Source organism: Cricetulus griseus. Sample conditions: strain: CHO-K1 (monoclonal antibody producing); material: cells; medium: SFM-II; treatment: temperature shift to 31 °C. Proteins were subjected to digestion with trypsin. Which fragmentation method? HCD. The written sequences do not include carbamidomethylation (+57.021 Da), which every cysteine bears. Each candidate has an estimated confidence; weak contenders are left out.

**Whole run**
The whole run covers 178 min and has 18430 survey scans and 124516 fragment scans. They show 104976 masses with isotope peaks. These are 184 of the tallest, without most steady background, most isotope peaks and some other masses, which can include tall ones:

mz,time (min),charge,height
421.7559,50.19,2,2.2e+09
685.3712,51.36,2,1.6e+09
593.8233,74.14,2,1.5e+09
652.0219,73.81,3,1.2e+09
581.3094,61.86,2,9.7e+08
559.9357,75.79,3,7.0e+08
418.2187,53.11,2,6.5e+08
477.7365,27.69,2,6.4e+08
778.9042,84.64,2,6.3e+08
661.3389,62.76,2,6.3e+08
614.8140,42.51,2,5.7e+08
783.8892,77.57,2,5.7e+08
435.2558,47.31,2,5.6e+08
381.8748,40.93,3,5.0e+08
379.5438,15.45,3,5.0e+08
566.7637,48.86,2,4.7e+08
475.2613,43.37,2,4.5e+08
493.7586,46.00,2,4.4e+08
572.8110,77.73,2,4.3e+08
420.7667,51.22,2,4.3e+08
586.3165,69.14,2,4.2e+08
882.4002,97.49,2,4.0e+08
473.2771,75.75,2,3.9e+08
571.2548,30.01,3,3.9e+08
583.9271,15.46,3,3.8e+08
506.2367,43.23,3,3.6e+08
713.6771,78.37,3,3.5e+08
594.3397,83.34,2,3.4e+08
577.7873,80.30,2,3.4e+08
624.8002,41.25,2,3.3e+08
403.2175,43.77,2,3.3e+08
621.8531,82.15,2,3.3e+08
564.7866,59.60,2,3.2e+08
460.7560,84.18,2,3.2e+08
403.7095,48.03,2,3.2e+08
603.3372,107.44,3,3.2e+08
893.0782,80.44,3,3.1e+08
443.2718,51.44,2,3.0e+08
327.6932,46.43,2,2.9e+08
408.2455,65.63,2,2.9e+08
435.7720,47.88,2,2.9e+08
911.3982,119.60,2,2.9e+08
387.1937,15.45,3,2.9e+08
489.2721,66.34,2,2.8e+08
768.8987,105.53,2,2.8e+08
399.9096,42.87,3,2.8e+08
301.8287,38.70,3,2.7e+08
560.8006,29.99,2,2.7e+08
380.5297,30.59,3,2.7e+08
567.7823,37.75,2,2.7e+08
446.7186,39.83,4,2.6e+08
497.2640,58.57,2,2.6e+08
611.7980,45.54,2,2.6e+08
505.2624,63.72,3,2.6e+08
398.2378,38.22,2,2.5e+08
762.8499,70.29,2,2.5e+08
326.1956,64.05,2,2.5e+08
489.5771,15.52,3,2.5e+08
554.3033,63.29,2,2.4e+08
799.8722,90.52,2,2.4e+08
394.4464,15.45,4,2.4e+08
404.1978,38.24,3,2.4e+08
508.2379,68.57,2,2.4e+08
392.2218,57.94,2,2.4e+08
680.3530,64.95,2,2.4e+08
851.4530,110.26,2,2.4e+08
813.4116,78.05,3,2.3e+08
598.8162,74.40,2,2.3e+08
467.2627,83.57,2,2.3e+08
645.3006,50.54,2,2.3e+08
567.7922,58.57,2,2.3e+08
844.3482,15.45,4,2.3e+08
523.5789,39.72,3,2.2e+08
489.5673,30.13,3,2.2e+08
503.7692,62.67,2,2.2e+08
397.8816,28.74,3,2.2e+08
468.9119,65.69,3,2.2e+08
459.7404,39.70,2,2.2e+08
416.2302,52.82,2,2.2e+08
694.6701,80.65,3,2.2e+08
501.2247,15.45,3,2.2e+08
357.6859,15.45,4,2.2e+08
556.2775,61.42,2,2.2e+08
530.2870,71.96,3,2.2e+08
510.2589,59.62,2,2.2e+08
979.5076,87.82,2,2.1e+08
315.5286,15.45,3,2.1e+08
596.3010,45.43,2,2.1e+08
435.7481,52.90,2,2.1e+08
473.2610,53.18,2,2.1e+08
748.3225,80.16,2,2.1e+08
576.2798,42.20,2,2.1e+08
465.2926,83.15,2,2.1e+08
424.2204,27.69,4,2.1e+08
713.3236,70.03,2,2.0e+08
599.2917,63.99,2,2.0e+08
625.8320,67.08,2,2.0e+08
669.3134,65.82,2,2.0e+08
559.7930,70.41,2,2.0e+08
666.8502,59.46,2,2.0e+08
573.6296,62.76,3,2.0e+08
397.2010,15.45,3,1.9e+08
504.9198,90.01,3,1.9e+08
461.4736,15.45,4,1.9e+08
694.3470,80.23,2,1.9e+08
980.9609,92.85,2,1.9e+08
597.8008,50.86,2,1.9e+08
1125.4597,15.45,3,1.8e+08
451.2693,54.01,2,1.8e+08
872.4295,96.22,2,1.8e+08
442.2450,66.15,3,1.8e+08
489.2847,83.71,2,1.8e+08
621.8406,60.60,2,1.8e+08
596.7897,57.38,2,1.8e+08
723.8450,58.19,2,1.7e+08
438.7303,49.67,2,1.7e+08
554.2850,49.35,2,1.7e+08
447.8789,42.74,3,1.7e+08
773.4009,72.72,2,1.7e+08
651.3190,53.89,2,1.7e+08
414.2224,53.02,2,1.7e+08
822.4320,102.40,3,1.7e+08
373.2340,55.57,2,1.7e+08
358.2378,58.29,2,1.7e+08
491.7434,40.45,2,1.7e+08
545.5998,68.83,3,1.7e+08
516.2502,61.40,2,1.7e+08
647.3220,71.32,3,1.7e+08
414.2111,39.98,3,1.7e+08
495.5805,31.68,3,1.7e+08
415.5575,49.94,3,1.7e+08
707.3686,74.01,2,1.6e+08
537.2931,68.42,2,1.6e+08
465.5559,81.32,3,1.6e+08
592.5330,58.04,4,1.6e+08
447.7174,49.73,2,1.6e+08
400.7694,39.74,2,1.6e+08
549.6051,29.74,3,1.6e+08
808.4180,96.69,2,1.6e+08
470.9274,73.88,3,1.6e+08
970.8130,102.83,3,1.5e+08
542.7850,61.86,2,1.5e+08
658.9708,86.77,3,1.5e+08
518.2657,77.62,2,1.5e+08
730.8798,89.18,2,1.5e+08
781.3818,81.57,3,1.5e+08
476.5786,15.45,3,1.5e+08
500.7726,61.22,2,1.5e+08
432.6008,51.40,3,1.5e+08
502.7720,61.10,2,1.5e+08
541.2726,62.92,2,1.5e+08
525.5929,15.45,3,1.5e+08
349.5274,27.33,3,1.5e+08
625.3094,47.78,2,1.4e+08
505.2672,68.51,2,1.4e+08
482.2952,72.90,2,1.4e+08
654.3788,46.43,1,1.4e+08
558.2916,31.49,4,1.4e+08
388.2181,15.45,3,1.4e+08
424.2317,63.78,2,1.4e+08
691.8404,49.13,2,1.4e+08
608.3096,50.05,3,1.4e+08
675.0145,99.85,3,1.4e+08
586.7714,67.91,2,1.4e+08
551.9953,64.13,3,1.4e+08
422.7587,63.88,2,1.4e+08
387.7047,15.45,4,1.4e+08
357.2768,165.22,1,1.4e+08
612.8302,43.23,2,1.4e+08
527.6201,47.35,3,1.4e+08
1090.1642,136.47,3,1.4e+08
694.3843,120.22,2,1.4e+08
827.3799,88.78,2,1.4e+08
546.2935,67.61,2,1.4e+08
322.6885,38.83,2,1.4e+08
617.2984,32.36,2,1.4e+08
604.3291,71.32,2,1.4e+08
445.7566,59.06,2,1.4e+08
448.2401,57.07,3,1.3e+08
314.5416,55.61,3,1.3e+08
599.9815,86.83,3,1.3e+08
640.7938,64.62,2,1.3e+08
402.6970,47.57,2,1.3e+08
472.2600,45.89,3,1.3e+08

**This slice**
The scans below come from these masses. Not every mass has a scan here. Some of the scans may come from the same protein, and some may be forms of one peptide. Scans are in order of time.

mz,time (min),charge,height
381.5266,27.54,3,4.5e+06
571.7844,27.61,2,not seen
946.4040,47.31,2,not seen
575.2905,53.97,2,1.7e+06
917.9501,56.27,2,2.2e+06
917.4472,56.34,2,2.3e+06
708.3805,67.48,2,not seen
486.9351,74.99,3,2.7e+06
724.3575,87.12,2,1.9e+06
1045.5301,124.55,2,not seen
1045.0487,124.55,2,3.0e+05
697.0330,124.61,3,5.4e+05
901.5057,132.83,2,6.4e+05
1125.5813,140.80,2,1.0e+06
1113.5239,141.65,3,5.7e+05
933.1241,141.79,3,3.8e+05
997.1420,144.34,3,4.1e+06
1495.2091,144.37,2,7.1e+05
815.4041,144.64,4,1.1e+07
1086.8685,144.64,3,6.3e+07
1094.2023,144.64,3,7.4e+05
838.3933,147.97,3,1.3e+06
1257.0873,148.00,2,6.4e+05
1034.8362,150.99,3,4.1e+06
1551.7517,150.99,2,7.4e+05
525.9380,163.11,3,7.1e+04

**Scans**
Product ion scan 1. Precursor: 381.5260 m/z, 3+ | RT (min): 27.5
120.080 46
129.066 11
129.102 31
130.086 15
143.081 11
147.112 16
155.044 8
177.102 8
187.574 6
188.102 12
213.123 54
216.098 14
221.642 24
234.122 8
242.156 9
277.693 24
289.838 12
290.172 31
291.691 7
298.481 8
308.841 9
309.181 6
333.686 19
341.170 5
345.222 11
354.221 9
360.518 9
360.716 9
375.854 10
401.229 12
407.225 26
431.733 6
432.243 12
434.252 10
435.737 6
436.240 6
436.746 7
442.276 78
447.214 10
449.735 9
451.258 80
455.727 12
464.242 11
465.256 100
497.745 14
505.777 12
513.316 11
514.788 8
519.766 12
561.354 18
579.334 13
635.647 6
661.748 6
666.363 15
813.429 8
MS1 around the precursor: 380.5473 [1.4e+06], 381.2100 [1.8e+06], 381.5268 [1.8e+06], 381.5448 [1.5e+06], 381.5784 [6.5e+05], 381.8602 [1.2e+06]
Peak labels: 120.080 is immonium F; 188.102 is a2; 216.098 is b2; 221.642 is y4^2; 290.172 is y5^2; 333.686 is y6^2; 345.222 is y3; 375.854 is p-17^3; 407.225 is y7^2; 442.276 is y4; 455.727 is y8-17^2; 464.242 is y8^2; 579.334 is y5; 666.363 is y6; 813.429 is y7
Sequences that fit:
  NTNFSHPAVR, probability 99%
Protein: Small ribosomal subunit protein mS29 (Dap3, G3HC35)

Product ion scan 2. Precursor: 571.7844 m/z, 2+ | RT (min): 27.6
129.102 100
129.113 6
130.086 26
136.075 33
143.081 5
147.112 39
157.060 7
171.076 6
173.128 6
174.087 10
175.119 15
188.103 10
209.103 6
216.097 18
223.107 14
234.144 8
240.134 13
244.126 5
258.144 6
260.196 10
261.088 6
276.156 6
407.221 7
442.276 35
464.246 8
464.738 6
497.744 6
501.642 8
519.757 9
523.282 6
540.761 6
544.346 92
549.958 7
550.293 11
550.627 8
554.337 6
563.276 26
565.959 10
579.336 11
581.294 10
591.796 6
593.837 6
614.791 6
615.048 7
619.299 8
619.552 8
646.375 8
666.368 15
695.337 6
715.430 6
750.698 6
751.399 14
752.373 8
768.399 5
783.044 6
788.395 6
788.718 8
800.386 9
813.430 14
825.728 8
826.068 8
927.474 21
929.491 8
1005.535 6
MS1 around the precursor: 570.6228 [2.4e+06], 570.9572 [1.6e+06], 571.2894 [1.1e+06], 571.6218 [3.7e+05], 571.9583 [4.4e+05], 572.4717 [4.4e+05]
The same neutral mass as scan 1, in a different charge state and at about the same time. Recurring here: that scan's b2, y4, y5, y6, y7, y7^2 and y8^2.
Peak labels: 129.113 is immonium R; 175.119 is y1; 188.103 is a2; 216.097 is b2; 407.221 is y7^2; 442.276 is y4; 464.246 is y8^2; 563.276 is p-17^2; 579.336 is y5; 666.368 is y6; 813.430 is y7; 927.474 is y8
Sequences that fit:
  NTNFSHPAVR, probability 99%
Protein: Small ribosomal subunit protein mS29 (Dap3, G3HC35)

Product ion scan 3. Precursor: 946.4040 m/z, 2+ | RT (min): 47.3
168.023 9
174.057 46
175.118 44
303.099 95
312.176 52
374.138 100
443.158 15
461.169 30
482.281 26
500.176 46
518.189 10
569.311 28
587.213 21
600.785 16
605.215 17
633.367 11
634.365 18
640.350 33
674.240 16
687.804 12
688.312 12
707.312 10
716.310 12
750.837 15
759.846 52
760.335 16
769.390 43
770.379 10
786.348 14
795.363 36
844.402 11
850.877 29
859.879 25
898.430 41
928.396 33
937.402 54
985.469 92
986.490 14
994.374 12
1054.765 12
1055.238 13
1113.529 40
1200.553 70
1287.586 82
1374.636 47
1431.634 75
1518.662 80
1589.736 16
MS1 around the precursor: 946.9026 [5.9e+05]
Peak labels: 174.057 is b1; 175.118 is y1; 303.099 is b2; 312.176 is y2; 374.138 is b3; 443.158 is b4-18; 461.169 is b4; 482.281 is y4; 500.176 is b5-18; 518.189 is b5; 569.311 is y5; 587.213 is b6-18; 600.785 is y11^2; 605.215 is b6; 640.350 is y6; 674.240 is b7-18; 687.804 is y13^2; 707.312 is y14-18^2; 750.837 is y15-18^2; 759.846 is y15^2; 769.390 is y7; 786.348 is y16-18^2; 795.363 is y16^2; 850.877 is y17-18^2; 859.879 is y17^2; 898.430 is y8; 937.402 is p-18^2; 985.469 is y9; 994.374 is b10; 1113.529 is y10; 1200.553 is y11; 1287.586 is y12; 1374.636 is y13; 1431.634 is y14; 1518.662 is y15; 1589.736 is y16
Sequences that fit:
  [Acetyl]-MEASGSSSQSEEASGIHR, probability 99%
Protein: Transmembrane protein 40 (Tmem40, A0A8C2MVE5)

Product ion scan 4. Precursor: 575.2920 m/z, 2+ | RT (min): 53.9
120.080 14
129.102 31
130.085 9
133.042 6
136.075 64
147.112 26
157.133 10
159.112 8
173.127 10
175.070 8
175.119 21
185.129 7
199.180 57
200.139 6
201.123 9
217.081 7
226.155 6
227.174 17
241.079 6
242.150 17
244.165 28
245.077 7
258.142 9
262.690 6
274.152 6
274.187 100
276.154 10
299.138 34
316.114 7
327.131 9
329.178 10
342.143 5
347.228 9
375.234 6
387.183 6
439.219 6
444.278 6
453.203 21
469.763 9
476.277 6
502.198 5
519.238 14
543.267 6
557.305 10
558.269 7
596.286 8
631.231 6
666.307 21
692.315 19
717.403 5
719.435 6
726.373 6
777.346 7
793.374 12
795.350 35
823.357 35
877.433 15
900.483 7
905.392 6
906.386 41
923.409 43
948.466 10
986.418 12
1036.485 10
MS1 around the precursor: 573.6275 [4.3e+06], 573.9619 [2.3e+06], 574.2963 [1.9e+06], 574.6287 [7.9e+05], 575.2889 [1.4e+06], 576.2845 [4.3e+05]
Peak labels: 120.080 is immonium F; 129.102 is y1-18; 130.085 is y1-17; 147.112 is y1; 199.180 is a2; 227.174 is b2; 258.142 is y2-18; 276.154 is y2; 387.183 is y3-18; 453.203 is y7-18^2; 519.238 is y4; 666.307 is y5; 777.346 is y6-18; 795.350 is y6; 905.392 is y7-18; 906.386 is y7-17; 923.409 is y7; 1036.485 is y8
Sequences that fit:
  LLQEFNEEK, probability 99%
Protein: Protein zwilch (Zwilch, A0A8C2MFH8)

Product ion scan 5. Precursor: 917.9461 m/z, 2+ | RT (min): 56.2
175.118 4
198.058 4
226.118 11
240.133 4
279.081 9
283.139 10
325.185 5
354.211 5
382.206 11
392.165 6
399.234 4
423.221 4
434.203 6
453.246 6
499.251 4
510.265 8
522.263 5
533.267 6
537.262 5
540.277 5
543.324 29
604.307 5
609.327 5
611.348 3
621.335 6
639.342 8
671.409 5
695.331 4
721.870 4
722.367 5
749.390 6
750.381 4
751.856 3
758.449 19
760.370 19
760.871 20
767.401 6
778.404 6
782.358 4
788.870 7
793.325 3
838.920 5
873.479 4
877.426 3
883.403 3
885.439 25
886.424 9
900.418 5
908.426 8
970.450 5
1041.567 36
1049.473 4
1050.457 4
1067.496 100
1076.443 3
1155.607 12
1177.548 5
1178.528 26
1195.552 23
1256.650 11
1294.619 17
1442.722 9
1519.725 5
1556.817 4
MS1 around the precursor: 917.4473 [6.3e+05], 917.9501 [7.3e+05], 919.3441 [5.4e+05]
Peak labels: 226.118 is internal PQ; 240.133 is b3-18; 283.139 is internal GPQ; 325.185 is internal PQV; 382.206 is internal VGPQ; 423.221 is y3; 453.246 is internal PQVQ; 522.263 is b6-18; 537.262 is y4; 540.277 is b6; 611.348 is a7; 621.335 is b7-18; 639.342 is b7; 695.331 is y6; 749.390 is b8-18; 750.381 is b8-17; 751.856 is y14-17^2; 760.370 is y14^2; 760.871 is y14^2 iso1; 767.401 is b8; 782.358 is y7; 788.870 is y15^2; 883.403 is y8; 970.450 is y9; 1049.473 is y10-18; 1050.457 is y10-17; 1067.496 is y10; 1177.548 is y11-18; 1178.528 is y11-17; 1195.552 is y11; 1294.619 is y12; 1519.725 is y14
Sequences that fit:
  ASVGPQVQPSTSSANFEK picked at isotope +1, probability 90%
Protein: Zinc finger protein 830 (Znf830, A0A8C2LH16)

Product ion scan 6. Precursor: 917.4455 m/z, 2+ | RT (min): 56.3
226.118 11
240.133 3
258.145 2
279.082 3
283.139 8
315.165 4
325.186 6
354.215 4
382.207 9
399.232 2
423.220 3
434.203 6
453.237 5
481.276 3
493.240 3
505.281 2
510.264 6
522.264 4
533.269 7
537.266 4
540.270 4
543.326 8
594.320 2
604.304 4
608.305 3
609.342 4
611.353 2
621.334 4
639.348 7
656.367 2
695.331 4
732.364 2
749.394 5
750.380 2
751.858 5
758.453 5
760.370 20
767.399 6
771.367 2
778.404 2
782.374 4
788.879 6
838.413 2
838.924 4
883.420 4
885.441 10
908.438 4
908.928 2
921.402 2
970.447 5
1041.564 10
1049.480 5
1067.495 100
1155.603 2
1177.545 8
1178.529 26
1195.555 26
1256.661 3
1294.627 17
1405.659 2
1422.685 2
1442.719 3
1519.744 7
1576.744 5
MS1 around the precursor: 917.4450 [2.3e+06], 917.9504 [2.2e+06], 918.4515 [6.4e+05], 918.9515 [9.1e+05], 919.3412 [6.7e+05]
Peak labels: 226.118 is internal PQ; 240.133 is b3-18; 258.145 is b3; 283.139 is internal GPQ; 315.165 is b4; 325.186 is internal PQV; 382.207 is internal VGPQ; 423.220 is y3; 522.264 is b6-18; 537.266 is y4; 540.270 is b6; 608.305 is y5; 611.353 is a7; 621.334 is b7-18; 639.348 is b7; 695.331 is y6; 749.394 is b8-18; 750.380 is b8-17; 751.858 is y14-17^2; 760.370 is y14^2; 767.399 is b8; 782.374 is y7; 788.879 is y15^2; 838.413 is y16^2; 883.420 is y8; 908.438 is p-18^2; 908.928 is p-17^2; 970.447 is y9; 1049.480 is y10-18; 1067.495 is y10; 1177.545 is y11-18; 1178.529 is y11-17; 1195.555 is y11; 1294.627 is y12; 1405.659 is y13-17; 1422.685 is y13; 1519.744 is y14; 1576.744 is y15
Sequences that fit:
  ASVGPQVQPSTSSANFEK, probability 99%
Protein: Zinc finger protein 830 (Znf830, A0A8C2LH16)

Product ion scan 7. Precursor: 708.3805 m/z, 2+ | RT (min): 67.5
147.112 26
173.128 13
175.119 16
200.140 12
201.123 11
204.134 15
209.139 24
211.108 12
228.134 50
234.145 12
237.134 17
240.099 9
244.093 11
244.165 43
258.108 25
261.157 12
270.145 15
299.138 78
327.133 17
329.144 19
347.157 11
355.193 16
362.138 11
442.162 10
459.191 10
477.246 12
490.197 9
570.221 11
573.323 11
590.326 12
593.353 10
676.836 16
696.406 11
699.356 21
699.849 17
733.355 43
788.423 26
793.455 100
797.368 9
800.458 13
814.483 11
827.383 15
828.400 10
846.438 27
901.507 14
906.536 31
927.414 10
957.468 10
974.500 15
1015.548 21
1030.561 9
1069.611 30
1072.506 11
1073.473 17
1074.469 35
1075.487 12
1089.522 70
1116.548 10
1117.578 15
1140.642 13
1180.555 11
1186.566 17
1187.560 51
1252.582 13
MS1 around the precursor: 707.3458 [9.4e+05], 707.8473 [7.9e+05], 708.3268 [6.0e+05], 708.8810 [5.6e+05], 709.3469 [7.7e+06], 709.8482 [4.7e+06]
Peak labels: 147.112 is y1; 204.134 is y2; 258.108 is b3-18; 329.144 is b4-18; 347.157 is b4; 477.246 is internal LPHE; 590.326 is internal PHELL; 696.406 is y6; 793.455 is y7; 906.536 is y8; 1069.611 is y9; 1140.642 is y10
Sequences that fit:
  SSTAYLPHELLGK, probability 99%
Protein: Small ribosomal subunit protein mS29 (Dap3, G3HC35)
Looks chimeric with: YYDQICSIEPK (2+, m/z 708.33): 244.165 is y2; 327.133 is b2; 442.162 is b3; 570.221 is b4; 573.323 is y5; 733.355 is y6; 846.438 is y7; 974.500 is y8; 1089.522 is y9; 1252.582 is y10

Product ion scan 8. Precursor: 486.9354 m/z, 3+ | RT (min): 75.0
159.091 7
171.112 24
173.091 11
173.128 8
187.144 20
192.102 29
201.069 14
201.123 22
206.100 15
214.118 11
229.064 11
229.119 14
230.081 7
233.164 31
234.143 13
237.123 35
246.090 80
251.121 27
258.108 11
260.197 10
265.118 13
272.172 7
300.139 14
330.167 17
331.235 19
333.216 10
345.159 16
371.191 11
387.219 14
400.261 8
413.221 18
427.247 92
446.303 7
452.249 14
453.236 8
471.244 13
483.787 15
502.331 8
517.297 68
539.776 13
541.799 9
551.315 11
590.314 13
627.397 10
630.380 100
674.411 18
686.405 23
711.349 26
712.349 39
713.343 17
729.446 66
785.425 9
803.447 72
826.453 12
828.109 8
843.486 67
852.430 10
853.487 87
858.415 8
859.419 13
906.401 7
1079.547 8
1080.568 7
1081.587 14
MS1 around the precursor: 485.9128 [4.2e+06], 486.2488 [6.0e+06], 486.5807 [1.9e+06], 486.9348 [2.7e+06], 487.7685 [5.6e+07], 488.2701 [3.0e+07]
Peak labels: 237.123 is a2; 265.118 is b2; 272.172 is y2; 400.261 is y3; 427.247 is y7^2; 483.787 is y8^2; 627.397 is y5; 853.487 is y7; 1081.587 is y9
Sequences that fit:
  YTIDIPENLKPR, probability 99%
Protein: Cytoplasmic aconitate hydratase (H671_2g6033, A0A061IHU7)
Looks chimeric with: MNVLADALK (2+, m/z 487.77): 246.090 is b2; 260.197 is y2; 331.235 is y3; 345.159 is b3; 517.297 is y5; 630.380 is y6; 729.446 is y7; 843.486 is y8

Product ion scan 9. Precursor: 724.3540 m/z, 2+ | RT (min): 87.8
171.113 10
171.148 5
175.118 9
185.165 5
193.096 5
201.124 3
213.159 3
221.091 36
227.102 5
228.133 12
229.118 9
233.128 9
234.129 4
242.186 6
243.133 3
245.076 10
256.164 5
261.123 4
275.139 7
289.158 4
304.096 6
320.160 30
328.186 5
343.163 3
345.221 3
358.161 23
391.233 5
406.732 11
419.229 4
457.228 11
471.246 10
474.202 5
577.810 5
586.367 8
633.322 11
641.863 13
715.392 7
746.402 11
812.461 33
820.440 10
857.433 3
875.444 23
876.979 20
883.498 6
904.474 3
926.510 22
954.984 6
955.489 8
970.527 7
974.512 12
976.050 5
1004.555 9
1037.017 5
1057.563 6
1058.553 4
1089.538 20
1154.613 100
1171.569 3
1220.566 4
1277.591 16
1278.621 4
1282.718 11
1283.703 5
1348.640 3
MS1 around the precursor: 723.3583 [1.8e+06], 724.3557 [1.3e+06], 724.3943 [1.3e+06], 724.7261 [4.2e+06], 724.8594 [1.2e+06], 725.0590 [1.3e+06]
Peak labels: 171.113 is b2; 175.118 is y1; 228.133 is b3; 304.096 is internal GMD; 358.161 is internal VEE; 457.228 is internal DVEL; 474.202 is b5; 633.322 is y5; 746.402 is y6; 857.433 is y7-18; 875.444 is y7; 974.512 is y8; 1089.538 is y9; 1277.591 is y11; 1348.640 is y12
Sequences that fit:
  VAGMDVELTVEER, probability 99%
Protein: 14-3-3 protein epsilon (LOC100753603, A0A8C2LRM9)
Looks chimeric with: YGVVLDEIKPSSAPELQAVR (3+, m/z 724.39): 221.091 is b2; 320.160 is b3; 345.221 is y3; 419.229 is b4; 586.367 is y5; 812.461 is y7; 883.498 is y8; 970.527 is y9; 1057.563 is y10; 1154.613 is y11

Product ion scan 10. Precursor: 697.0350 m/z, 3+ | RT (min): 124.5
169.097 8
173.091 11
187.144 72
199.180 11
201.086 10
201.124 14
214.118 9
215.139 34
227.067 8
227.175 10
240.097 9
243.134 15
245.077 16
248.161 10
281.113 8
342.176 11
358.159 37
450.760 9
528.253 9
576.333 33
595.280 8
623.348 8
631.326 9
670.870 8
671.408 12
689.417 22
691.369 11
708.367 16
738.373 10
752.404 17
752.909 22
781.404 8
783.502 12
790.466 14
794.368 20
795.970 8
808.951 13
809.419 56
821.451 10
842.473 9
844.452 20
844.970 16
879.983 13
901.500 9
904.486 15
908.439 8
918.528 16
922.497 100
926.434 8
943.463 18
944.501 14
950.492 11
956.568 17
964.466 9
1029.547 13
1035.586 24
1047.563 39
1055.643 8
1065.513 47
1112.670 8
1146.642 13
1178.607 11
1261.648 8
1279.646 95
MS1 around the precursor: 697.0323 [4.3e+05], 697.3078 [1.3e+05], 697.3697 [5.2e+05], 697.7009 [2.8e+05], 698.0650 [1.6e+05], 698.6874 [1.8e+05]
Peak labels: 214.118 is b2; 248.161 is y2; 342.176 is b3; 450.760 is y8-18^2; 528.253 is b4; 576.333 is y5; 623.348 is y11^2; 671.408 is y6-18; 689.417 is y6; 691.369 is p-17^3; 790.466 is y7; 901.500 is y8-17; 918.528 is y8; 926.434 is b8-17; 943.463 is b8; 1029.547 is y9-18; 1047.563 is y9; 1146.642 is y10
Sequences that fit:
  VNQWTTNVVEQTLSQLTK, probability 99%
Protein: Dynein light chain Tctex-type 1 (Dynlt1, A0A061IGM0)

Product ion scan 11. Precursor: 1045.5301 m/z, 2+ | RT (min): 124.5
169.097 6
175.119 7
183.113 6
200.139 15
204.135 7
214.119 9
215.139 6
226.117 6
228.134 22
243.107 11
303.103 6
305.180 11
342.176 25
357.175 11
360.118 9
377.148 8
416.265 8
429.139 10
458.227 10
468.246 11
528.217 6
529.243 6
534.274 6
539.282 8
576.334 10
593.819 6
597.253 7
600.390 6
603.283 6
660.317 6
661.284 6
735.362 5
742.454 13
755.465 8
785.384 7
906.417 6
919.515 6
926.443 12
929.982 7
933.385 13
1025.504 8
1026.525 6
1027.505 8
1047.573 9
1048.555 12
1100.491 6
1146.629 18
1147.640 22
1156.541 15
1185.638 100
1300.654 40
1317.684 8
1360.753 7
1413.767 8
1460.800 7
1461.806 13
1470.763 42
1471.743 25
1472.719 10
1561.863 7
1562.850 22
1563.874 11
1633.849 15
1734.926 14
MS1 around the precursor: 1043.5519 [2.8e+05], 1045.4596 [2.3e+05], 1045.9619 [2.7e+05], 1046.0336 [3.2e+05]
Relative to scan 10, this peptide measures about 0.96 Da heavier. Recurring here: scan 10's b2, b3 and y5.
Peak labels: 214.119 is b2; 342.176 is b3; 576.334 is y5; 919.515 is y8; 926.443 is b8-17; 929.982 is y16-18^2; 1025.504 is b9-17; 1048.555 is y9; 1147.640 is y10; 1360.753 is y12; 1461.806 is y13; 1562.850 is y14
Sequences that fit:
  VNQWTTNVVEQ[Deamidated]TLSQLTK, probability 85%
  VNQWTTNVVEQTLSQ[Deamidated]LTK, probability 5%
  VNQWTTN[Deamidated]VVEQTLSQLTK, probability 5%
Localization is not certain.
Protein: Dynein light chain Tctex-type 1 (Dynlt1, A0A061IGM0)

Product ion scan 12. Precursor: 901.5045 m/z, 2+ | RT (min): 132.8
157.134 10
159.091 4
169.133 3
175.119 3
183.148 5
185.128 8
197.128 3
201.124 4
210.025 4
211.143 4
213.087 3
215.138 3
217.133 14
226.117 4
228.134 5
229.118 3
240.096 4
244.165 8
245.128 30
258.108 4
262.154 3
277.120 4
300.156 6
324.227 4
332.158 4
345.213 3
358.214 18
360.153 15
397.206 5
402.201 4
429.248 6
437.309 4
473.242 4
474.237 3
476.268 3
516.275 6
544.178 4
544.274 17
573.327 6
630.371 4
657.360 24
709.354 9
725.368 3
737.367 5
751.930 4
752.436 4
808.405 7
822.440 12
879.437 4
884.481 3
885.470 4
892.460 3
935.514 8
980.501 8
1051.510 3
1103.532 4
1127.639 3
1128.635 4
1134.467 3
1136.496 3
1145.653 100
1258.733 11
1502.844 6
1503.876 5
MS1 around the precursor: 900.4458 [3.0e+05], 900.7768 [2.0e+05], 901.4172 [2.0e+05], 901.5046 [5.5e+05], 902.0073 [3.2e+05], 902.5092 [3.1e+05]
Peak labels: 157.134 is a2; 183.148 is internal LP-28; 185.128 is b2; 201.124 is internal IS; 211.143 is internal LP; 213.087 is internal DP; 217.133 is internal PF-28; 229.118 is internal LD; 244.165 is y2; 245.128 is internal PF; 300.156 is b3; 324.227 is internal LPI; 345.213 is y3; 358.214 is internal PFL; 360.153 is internal DPF; 397.206 is b4; 437.309 is internal LPIL; 544.274 is b5; 573.327 is y10^2; 657.360 is b6; 709.354 is y6; 751.930 is y13^2; 752.436 is y13^2 iso1; 822.440 is y7; 935.514 is y8; 1127.639 is y10-18; 1128.635 is y10-17; 1145.653 is y10; 1258.733 is y11; 1502.844 is y13
Sequences that fit:
  ALDPFLPILISNYTPK, probability 99%
Protein: Small ribosomal subunit protein mS29 (Dap3, G3HC35)

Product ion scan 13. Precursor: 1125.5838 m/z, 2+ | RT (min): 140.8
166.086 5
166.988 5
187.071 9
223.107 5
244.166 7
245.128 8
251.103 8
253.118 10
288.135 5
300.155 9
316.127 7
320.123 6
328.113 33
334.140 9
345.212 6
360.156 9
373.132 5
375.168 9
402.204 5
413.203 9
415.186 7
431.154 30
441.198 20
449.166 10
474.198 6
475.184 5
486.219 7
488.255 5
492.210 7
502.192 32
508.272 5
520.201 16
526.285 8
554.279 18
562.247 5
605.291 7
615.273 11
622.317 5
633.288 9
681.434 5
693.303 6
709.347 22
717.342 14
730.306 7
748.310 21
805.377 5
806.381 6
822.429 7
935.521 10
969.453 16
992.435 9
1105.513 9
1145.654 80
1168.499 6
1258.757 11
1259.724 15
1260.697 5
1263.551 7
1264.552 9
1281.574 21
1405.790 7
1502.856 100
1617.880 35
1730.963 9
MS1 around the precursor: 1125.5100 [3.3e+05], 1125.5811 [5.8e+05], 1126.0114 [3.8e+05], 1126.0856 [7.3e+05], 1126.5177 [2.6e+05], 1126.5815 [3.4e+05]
Relative to scan 12, this peptide measures about 448.16 Da heavier. Recurring here: scan 12's y2, y3, y6, y7, y8, y10, y11 and y13. Moved by the same mass: that scan's b2 to 633.288 (b6 here), b3 to 748.310 (b7 here), b5 to 992.435 (b9 here), b6 to 1105.513 (b10 here).
Peak labels: 187.071 is b2; 244.166 is y2; 245.128 is internal PF; 300.155 is internal DAL; 316.127 is b3-18; 320.123 is internal GFD; 334.140 is b3; 345.212 is y3; 360.156 is internal DPF; 431.154 is b4-18; 449.166 is b4; 492.210 is a5; 502.192 is b5-18; 508.272 is y4; 520.201 is b5; 605.291 is y5-17; 615.273 is b6-18; 622.317 is y5; 633.288 is b6; 681.434 is internal PFLPIL; 709.347 is y6; 730.306 is b7-18; 748.310 is b7; 822.429 is y7; 935.521 is y8; 992.435 is b9; 1105.513 is b10; 1145.654 is y10; 1258.757 is y11; 1405.790 is y12; 1502.856 is y13; 1617.880 is y14; 1730.963 is y15
Sequences that fit:
  EGFDALDPFLPILISNYTPK, probability 99%
Protein: Small ribosomal subunit protein mS29 (Dap3, G3HC35)

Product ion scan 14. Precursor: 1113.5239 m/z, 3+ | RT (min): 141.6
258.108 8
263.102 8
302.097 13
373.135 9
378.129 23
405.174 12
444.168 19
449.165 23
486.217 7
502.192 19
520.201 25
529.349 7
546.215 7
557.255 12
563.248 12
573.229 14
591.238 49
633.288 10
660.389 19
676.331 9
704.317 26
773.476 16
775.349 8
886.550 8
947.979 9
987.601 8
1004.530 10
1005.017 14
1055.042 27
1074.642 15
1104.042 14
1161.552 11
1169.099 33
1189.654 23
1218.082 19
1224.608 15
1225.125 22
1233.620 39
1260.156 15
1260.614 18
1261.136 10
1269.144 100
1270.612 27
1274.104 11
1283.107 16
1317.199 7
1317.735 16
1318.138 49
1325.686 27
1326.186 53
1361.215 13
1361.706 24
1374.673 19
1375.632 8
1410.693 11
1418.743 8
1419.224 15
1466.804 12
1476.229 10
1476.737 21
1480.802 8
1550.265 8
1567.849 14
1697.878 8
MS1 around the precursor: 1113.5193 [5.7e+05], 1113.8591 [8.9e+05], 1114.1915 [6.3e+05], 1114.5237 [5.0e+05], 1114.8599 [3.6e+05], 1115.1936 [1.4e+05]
Peak labels: 263.102 is internal FD; 302.097 is internal DDA; 378.129 is internal FDD; 405.174 is b4; 449.165 is internal AFDD; 502.192 is b5-18; 520.201 is b5; 529.349 is y4; 563.248 is a6; 573.229 is b6-18; 591.238 is b6; 660.389 is y5; 676.331 is a7; 704.317 is b7; 773.476 is y6; 775.349 is b8; 886.550 is y7; 947.979 is y16-98^2; 987.601 is y8; 1004.530 is y17-98^2; 1055.042 is y18-98^2; 1074.642 is y9; 1104.042 is y18^2; 1161.552 is y19^2; 1169.099 is y20-98^2; 1189.654 is y10; 1218.082 is y20^2; 1233.620 is y21-98^2; 1269.144 is y22-98^2; 1274.104 is y21-17^2; 1317.735 is y11; 1318.138 is y22^2; 1325.686 is y23-98^2; 1326.186 is y23-98^2 iso1; 1361.215 is y24-98^2; 1361.706 is y24-98^2 iso1; 1374.673 is y23^2; 1418.743 is y25-98^2; 1476.229 is y26-98^2; 1476.737 is y26-98^2 iso1; 1480.802 is y12; 1567.849 is y13
Sequences that fit:
  AAFDDAIAELDTLS[Phospho]EESYKDSTLIMQLLR, probability 90%
Protein: 14-3-3 protein epsilon (LOC100753603, A0A8C2LRM9)

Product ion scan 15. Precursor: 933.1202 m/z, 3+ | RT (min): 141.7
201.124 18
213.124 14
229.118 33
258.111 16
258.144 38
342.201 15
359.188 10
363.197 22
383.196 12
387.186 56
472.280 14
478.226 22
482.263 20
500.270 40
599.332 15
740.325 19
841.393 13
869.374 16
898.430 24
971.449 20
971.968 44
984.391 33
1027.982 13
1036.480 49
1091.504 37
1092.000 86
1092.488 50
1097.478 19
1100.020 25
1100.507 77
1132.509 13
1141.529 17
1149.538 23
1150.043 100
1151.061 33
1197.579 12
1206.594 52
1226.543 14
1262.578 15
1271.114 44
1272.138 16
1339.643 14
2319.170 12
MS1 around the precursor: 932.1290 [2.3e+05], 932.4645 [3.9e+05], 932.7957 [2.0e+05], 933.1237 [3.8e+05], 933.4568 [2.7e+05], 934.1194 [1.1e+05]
Peak labels: 258.144 is b3; 342.201 is internal VEL; 363.197 is y3; 387.186 is b4; 478.226 is y4; 482.263 is b5-18; 500.270 is b5; 599.332 is b6; 740.325 is y6; 841.393 is y14^2; 869.374 is y7; 971.449 is y16^2; 984.391 is y8; 1091.504 is y18-17^2; 1092.000 is y18-17^2 iso1; 1097.478 is y9; 1100.020 is y18^2; 1149.538 is y19^2; 1197.579 is y20-17^2
Sequences that fit:
  SAVELVQEFLNDLNKLDEFDDSTR, probability 99%
Protein: Protein zwilch (Zwilch, A0A8C2MFH8)

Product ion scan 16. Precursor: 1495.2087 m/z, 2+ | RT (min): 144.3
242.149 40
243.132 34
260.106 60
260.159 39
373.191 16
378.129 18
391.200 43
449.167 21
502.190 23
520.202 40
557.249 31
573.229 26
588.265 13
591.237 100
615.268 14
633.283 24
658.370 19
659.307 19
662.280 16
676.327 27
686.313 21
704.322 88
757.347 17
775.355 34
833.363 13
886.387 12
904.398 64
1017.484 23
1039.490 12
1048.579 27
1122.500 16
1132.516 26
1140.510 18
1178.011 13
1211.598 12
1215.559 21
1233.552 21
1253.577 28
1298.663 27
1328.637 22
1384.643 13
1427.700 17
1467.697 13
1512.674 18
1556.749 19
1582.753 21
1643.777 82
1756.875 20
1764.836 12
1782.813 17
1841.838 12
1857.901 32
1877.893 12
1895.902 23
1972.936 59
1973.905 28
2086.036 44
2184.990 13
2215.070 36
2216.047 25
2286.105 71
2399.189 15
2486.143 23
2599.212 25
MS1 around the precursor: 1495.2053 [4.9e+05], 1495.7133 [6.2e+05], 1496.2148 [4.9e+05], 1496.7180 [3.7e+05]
Compared with scan 14, the neutral mass is about 349.15 Da lighter. The peaks in common include that scan's b5, b6, b7 and b8.
Peak labels: 242.149 is y2-18; 243.132 is y2-17; 260.106 is internal MQ; 260.159 is y2; 373.191 is y3-18; 378.129 is internal FDD; 391.200 is y3; 449.167 is internal AFDD; 502.190 is b5-18; 520.202 is b5; 573.229 is b6-18; 591.237 is b6; 676.327 is a7; 686.313 is b7-18; 704.322 is b7; 757.347 is b8-18; 775.355 is b8; 886.387 is b9-18; 904.398 is b9; 1017.484 is b10; 1048.579 is y9; 1132.516 is b11; 1178.011 is b22-18^2; 1215.559 is b12-18; 1233.552 is b12; 1298.663 is y11; 1328.637 is b13-18; 1427.700 is y12; 1556.749 is y13; 1643.777 is y14; 1756.875 is y15; 1857.901 is y16; 1972.936 is y17; 2086.036 is y18; 2184.990 is b20; 2215.070 is y19; 2286.105 is y20; 2399.189 is y21; 2486.143 is b23; 2599.212 is b24
Sequences that fit:
  AAFDDAIAELDTLSEESYKDSTLIMQL, probability 99%
Protein: 14-3-3 protein epsilon (LOC100753603, A0A8C2LRM9)

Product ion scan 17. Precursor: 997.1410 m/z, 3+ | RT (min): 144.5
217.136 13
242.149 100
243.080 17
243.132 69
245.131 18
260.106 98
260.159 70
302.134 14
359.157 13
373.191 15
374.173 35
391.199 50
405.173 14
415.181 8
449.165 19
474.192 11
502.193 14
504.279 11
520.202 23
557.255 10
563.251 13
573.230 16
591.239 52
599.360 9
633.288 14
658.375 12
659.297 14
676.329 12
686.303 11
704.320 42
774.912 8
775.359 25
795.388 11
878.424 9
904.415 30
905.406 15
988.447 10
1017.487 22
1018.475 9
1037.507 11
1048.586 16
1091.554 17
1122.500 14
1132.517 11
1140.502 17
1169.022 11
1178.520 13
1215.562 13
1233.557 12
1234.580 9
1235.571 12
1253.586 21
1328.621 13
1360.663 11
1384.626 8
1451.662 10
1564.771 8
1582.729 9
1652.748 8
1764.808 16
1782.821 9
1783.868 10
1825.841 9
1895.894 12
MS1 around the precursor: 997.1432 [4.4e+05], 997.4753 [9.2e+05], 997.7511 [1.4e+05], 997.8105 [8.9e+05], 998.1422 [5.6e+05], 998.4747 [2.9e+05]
Same neutral mass as scan 16, at another charge and at about the same time. Shared peaks include scan 16's b6, b7, b8, b10, b11, b12, y2 and y3.
Peak labels: 217.136 is internal IM-28; 242.149 is y2-18; 243.132 is y2-17; 245.131 is internal IM; 260.106 is internal MQ; 260.159 is y2; 373.191 is y3-18; 374.173 is y3-17; 391.199 is y3; 405.173 is b4; 415.181 is internal DDAI; 449.165 is internal AFDD; 502.193 is b5-18; 504.279 is y4; 520.202 is b5; 573.230 is b6-18; 591.239 is b6; 676.329 is a7; 686.303 is b7-18; 704.320 is b7; 775.359 is b8; 1017.487 is b10; 1132.517 is b11; 1178.520 is b22-17^2; 1215.562 is b12-18; 1233.557 is b12; 1234.580 is b23-18^2; 1328.621 is b13-18
Sequences that fit:
  AAFDDAIAELDTLSEESYKDSTLIMQL, probability 99%
Protein: 14-3-3 protein epsilon (LOC100753603, A0A8C2LRM9)

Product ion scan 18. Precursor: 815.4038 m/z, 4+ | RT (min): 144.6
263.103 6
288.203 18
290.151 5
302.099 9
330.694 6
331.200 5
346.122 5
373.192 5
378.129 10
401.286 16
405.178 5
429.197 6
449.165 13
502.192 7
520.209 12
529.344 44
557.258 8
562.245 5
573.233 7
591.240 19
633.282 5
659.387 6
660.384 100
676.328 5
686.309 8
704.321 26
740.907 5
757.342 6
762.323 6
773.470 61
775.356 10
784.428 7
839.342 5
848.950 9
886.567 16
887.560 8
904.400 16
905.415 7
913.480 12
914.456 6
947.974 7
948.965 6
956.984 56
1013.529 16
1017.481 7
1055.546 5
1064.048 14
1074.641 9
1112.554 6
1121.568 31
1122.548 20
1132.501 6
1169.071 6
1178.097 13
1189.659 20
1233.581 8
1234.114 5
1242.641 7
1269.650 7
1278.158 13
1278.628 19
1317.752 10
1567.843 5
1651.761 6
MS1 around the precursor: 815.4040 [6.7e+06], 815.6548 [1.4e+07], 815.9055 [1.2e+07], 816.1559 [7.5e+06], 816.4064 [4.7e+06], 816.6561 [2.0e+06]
Compared with scan 14, the neutral mass is about 79.96 Da lighter. Shared peaks include scan 14's y4, y5, y6, y7, y9, y10, y11 and y13. Moved by the same mass, divided by the ion's charge: that scan's y18^2 to 1064.048, y19^2 to 1121.568, y20^2 to 1178.097, y22^2 to 1278.158.
Peak labels: 263.103 is internal FD; 288.203 is y2; 290.151 is b3; 302.099 is internal DDA; 330.694 is y5^2; 346.122 is internal SEE; 373.192 is internal IMQ; 378.129 is internal FDD; 401.286 is y3; 405.178 is b4; 429.197 is internal AELD; 449.165 is internal AFDD; 502.192 is b5-18; 520.209 is b5; 529.344 is y4; 573.233 is b6-18; 591.240 is b6; 659.387 is y11^2; 660.384 is y5; 676.328 is a7; 686.309 is b7-18; 704.321 is b7; 740.907 is y12^2; 757.342 is b8-18; 773.470 is y6; 775.356 is b8; 784.428 is y13^2; 848.950 is y14^2; 886.567 is y7; 904.400 is b9; 913.480 is y15^2; 947.974 is y16-18^2; 956.984 is y16^2; 1013.529 is y17^2; 1017.481 is b10; 1055.546 is y18-17^2; 1064.048 is y18^2; 1074.641 is y9; 1112.554 is y19-18^2; 1121.568 is y19^2; 1132.501 is b11; 1178.097 is y20^2; 1189.659 is y10; 1233.581 is b12; 1234.114 is y21-17^2; 1242.641 is y21^2; 1269.650 is y22-17^2; 1278.158 is y22^2; 1317.752 is y11; 1567.843 is y13
Sequences that fit:
  AAFDDAIAELDTLSEESYKDSTLIMQLLR, probability 99%
Protein: 14-3-3 protein epsilon (LOC100753603, A0A8C2LRM9)

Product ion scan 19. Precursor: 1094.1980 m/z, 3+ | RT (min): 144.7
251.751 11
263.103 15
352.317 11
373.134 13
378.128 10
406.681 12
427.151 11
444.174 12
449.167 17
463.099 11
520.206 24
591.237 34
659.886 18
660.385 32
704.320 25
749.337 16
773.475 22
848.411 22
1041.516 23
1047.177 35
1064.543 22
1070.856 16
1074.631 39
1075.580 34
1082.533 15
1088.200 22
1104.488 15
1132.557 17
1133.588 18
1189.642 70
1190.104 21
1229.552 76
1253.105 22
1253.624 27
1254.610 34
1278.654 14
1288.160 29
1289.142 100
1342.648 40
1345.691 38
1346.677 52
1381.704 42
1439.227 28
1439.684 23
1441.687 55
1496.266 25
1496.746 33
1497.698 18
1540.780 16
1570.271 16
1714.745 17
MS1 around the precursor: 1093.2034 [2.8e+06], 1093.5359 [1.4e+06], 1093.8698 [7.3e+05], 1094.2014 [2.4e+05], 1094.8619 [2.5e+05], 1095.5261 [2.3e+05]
Peak labels: 378.128 is internal FDD; 449.167 is internal AFDD; 520.206 is b5; 591.237 is b6; 660.385 is y5; 704.320 is b7; 773.475 is y6; 1074.631 is y9; 1088.200 is p-18^3; 1132.557 is y19^2; 1189.642 is y10; 1253.624 is y21^2; 1289.142 is y22^2; 1345.691 is y23^2
Sequences that fit:
  AAFDDAIAELDTLSEESYKDSTLIMQLLR with a sodium ion in place of a proton (+21.982 Da); the site is not settled, probability 40%
  something unlisted, probability 60%
Protein: 14-3-3 protein epsilon (LOC100753603, A0A8C2LRM9), if the peptide is right

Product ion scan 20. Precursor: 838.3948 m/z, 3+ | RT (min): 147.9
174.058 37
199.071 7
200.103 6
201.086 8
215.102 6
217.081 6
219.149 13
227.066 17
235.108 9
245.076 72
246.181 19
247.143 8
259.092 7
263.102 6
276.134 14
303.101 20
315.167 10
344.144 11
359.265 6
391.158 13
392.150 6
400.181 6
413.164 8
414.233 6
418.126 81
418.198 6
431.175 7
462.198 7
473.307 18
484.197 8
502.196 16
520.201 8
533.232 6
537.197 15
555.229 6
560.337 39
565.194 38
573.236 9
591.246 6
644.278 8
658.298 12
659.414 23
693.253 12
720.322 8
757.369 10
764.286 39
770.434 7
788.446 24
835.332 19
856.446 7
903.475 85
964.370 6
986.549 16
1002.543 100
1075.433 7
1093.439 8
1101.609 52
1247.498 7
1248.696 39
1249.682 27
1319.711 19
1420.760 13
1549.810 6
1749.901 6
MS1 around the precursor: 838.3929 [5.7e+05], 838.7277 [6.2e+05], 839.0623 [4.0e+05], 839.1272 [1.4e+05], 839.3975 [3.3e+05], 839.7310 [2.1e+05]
Peak labels: 174.058 is b1; 200.103 is internal QA; 201.086 is internal AE; 215.102 is internal VD; 217.081 is internal ED-28; 219.149 is internal FV-28; 227.066 is internal ED-18; 235.108 is internal DF-28; 245.076 is internal ED; 246.181 is y2; 247.143 is internal FV; 259.092 is internal EE; 263.102 is internal DF; 276.134 is internal FQ; 303.101 is b2; 315.167 is internal SNI; 344.144 is internal VDE; 359.265 is y3; 391.158 is internal DFQ; 400.181 is internal QAAE; 414.233 is internal VSNI; 418.126 is b3; 431.175 is internal AEET; 462.198 is internal DFQA; 473.307 is y4; 520.201 is internal EDFQ; 537.197 is a4; 560.337 is y5; 565.194 is b4; 659.414 is y6; 693.253 is b5; 764.286 is b6; 770.434 is y7-18; 788.446 is y7; 835.332 is b7; 903.475 is y8; 964.370 is b8; 1002.543 is y9; 1101.609 is y10; 1247.498 is b11-18; 1248.696 is y11; 1319.711 is y12; 1420.760 is y13; 1549.810 is y14; 1749.901 is y16
Sequences that fit:
  [Acetyl]-MEDFQAAEETAFVVDEVSNIVK, probability 99%
Protein: Dynein light chain Tctex-type 1 (Dynlt1, A0A061IGM0)

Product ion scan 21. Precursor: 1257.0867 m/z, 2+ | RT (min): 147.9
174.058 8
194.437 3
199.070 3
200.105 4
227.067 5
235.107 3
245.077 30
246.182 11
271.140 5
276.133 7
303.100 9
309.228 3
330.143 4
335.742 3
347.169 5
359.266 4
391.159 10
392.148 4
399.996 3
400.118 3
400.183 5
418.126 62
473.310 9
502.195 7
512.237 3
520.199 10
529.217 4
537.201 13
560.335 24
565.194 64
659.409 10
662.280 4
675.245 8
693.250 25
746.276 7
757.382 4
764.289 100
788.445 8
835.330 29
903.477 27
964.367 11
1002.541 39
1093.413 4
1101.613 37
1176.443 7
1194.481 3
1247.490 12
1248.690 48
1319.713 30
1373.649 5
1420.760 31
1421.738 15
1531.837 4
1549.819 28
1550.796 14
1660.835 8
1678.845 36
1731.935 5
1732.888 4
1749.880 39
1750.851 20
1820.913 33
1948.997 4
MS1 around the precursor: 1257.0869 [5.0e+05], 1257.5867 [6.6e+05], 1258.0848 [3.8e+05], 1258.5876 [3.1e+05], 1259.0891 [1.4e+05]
The same neutral mass as scan 20, in a different charge state and at about the same time. Recurring here: that scan's y8, y9, y10, y11, y12, y13, y14 and y16.
Peak labels: 174.058 is b1; 227.067 is internal ED-18; 245.077 is internal ED; 246.182 is y2; 271.140 is internal QAA; 276.133 is internal FQ; 303.100 is b2; 347.169 is internal FQA; 359.266 is y3; 391.159 is internal DFQ; 400.118 is b3-18; 400.183 is internal QAAE; 418.126 is b3; 473.310 is y4; 520.199 is internal EDFQ; 537.201 is a4; 560.335 is y5; 565.194 is b4; 659.409 is y6; 675.245 is b5-18; 693.250 is b5; 746.276 is b6-18; 764.289 is b6; 788.445 is y7; 835.330 is b7; 903.477 is y8; 964.367 is b8; 1002.541 is y9; 1093.413 is b9; 1101.613 is y10; 1176.443 is b10-18; 1194.481 is b10; 1247.490 is b11-18; 1248.690 is y11; 1319.713 is y12; 1420.760 is y13; 1549.819 is y14; 1660.835 is y15-18; 1678.845 is y15; 1732.888 is y16-17; 1749.880 is y16; 1820.913 is y17; 1948.997 is y18
Sequences that fit:
  [Acetyl]-MEDFQAAEETAFVVDEVSNIVK, probability 99%
Protein: Dynein light chain Tctex-type 1 (Dynlt1, A0A061IGM0)

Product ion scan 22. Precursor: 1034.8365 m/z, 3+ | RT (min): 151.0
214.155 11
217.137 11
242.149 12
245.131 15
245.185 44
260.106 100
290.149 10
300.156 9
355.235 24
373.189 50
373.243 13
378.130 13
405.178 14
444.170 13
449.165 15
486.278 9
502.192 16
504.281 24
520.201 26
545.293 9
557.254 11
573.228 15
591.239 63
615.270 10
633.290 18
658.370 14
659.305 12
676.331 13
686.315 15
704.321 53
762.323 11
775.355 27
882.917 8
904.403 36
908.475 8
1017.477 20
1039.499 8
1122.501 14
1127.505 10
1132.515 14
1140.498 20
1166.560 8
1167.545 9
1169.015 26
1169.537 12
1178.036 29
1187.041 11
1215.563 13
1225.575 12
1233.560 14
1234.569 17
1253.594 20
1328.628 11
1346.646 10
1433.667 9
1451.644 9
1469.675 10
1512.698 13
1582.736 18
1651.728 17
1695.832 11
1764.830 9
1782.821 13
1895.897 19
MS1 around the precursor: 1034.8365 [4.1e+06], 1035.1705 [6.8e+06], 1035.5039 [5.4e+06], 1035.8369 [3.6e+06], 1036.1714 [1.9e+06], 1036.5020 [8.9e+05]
Compared with scan 16, the neutral mass is about 113.08 Da heavier. The peaks in common include that scan's b5, b6, b7, b8, b9, b10, b11 and b12. Moved by the same mass: scan 16's y2 to 373.243 (y3 here), y3 to 504.281 (y4 here).
Peak labels: 214.155 is internal QL-28; 217.137 is internal IM-28; 242.149 is internal QL; 245.131 is internal IM; 245.185 is y2; 260.106 is internal MQ; 290.149 is b3; 300.156 is internal DAI; 355.235 is y3-18; 373.189 is internal IMQ; 373.243 is y3; 378.130 is internal FDD; 405.178 is b4; 449.165 is internal AFDD; 502.192 is b5-18; 504.281 is y4; 520.201 is b5; 573.228 is b6-18; 591.239 is b6; 676.331 is a7; 686.315 is b7-18; 704.321 is b7; 775.355 is b8; 904.403 is b9; 1017.477 is b10; 1127.505 is b21-18^2; 1132.515 is b11; 1178.036 is b22-18^2; 1187.041 is b22^2; 1215.563 is b12-18; 1233.560 is b12; 1234.569 is b23-18^2; 1328.628 is b13-18; 1346.646 is b13; 1433.667 is b14
Sequences that fit:
  AAFDDAIAELDTLSEESYKDSTLIMQLL, probability 99%
Protein: 14-3-3 protein epsilon (LOC100753603, A0A8C2LRM9)

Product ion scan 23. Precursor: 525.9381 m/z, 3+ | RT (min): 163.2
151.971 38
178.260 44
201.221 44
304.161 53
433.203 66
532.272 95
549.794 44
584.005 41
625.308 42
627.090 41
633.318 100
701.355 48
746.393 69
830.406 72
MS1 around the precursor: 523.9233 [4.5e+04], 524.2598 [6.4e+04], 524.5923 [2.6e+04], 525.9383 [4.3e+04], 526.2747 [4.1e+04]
Peak labels: 304.161 is y2; 433.203 is y3; 532.272 is y4; 633.318 is y5; 701.355 is b7; 830.406 is b8
Sequences that fit:
  KVAGMDVELTVEER, probability 90%
Protein: 14-3-3 protein epsilon (LOC100753603, A0A8C2LRM9)

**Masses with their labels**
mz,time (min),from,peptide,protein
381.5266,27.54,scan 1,NTNFSHPAVR,Dap3
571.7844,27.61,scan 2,NTNFSHPAVR,Dap3
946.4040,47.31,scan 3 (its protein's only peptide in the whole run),[Acetyl]-MEASGSSSQSEEASGIHR,Tmem40 (rests on one peptide)
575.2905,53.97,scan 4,LLQEFNEEK,Zwilch
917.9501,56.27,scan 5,ASVGPQVQPSTSSANFEK picked at isotope +1,Znf830
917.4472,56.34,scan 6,ASVGPQVQPSTSSANFEK,Znf830
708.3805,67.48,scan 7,SSTAYLPHELLGK,Dap3
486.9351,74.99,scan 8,YTIDIPENLKPR,Cytoplasmic aconitate hydratase (A0A061IHU7)
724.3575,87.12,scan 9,VAGMDVELTVEER,14-3-3 protein epsilon (A0A8C2LRM9)
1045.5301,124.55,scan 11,VNQWTTNVVEQ[Deamidated]TLSQLTK (site uncertain),Dynlt1
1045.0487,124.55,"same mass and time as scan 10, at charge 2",VNQWTTNVVEQTLSQLTK,Dynlt1
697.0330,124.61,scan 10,VNQWTTNVVEQTLSQLTK,Dynlt1
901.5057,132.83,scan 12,ALDPFLPILISNYTPK,Dap3
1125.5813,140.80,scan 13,EGFDALDPFLPILISNYTPK,Dap3
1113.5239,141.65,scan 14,AAFDDAIAELDTLS[Phospho]EESYKDSTLIMQLLR,14-3-3 protein epsilon (A0A8C2LRM9)
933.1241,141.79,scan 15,SAVELVQEFLNDLNKLDEFDDSTR,Zwilch
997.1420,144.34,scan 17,AAFDDAIAELDTLSEESYKDSTLIMQL,14-3-3 protein epsilon (A0A8C2LRM9)
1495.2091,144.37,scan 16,AAFDDAIAELDTLSEESYKDSTLIMQL,14-3-3 protein epsilon (A0A8C2LRM9)
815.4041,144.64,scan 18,AAFDDAIAELDTLSEESYKDSTLIMQLLR,14-3-3 protein epsilon (A0A8C2LRM9)
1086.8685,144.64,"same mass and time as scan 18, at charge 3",AAFDDAIAELDTLSEESYKDSTLIMQLLR,14-3-3 protein epsilon (A0A8C2LRM9)
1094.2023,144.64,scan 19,"AAFDDAIAELDTLSEESYKDSTLIMQLLR, carrying a sodium ion in place of a proton (+21.982 Da) at an undetermined site (only a guess)","14-3-3 protein epsilon (A0A8C2LRM9), if the peptide is right"
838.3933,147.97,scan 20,[Acetyl]-MEDFQAAEETAFVVDEVSNIVK,Dynlt1
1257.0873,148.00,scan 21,[Acetyl]-MEDFQAAEETAFVVDEVSNIVK,Dynlt1
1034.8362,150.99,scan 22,AAFDDAIAELDTLSEESYKDSTLIMQLL,14-3-3 protein epsilon (A0A8C2LRM9)
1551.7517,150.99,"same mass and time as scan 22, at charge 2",AAFDDAIAELDTLSEESYKDSTLIMQLL,14-3-3 protein epsilon (A0A8C2LRM9)
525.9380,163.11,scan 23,KVAGMDVELTVEER,14-3-3 protein epsilon (A0A8C2LRM9)

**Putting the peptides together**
- Scans 1, 2, 7, 12 and 13: 4 peptides of Small ribosomal subunit protein mS29 (Dap3, G3HC35). These scans cover residues 107-116 and 312-344 of its 391 residues.
- Scans 4 and 15: 2 peptides of Protein zwilch (Zwilch, A0A8C2MFH8). These scans cover residues 16-24 and 294-317 of its 591 residues.
- Scans 9, 14, 16, 17, 18, 22 and 23: 5 peptides of 14-3-3 protein epsilon (LOC100753603, A0A8C2LRM9). These scans cover residues 29-42 and 197-225 of its 255 residues. Scan 19 may belong here too.
- Scans 10, 11, 20 and 21: 2 peptides of Dynein light chain Tctex-type 1 (Dynlt1, A0A061IGM0). These scans cover residues 1-22 and 39-56 of its 113 residues.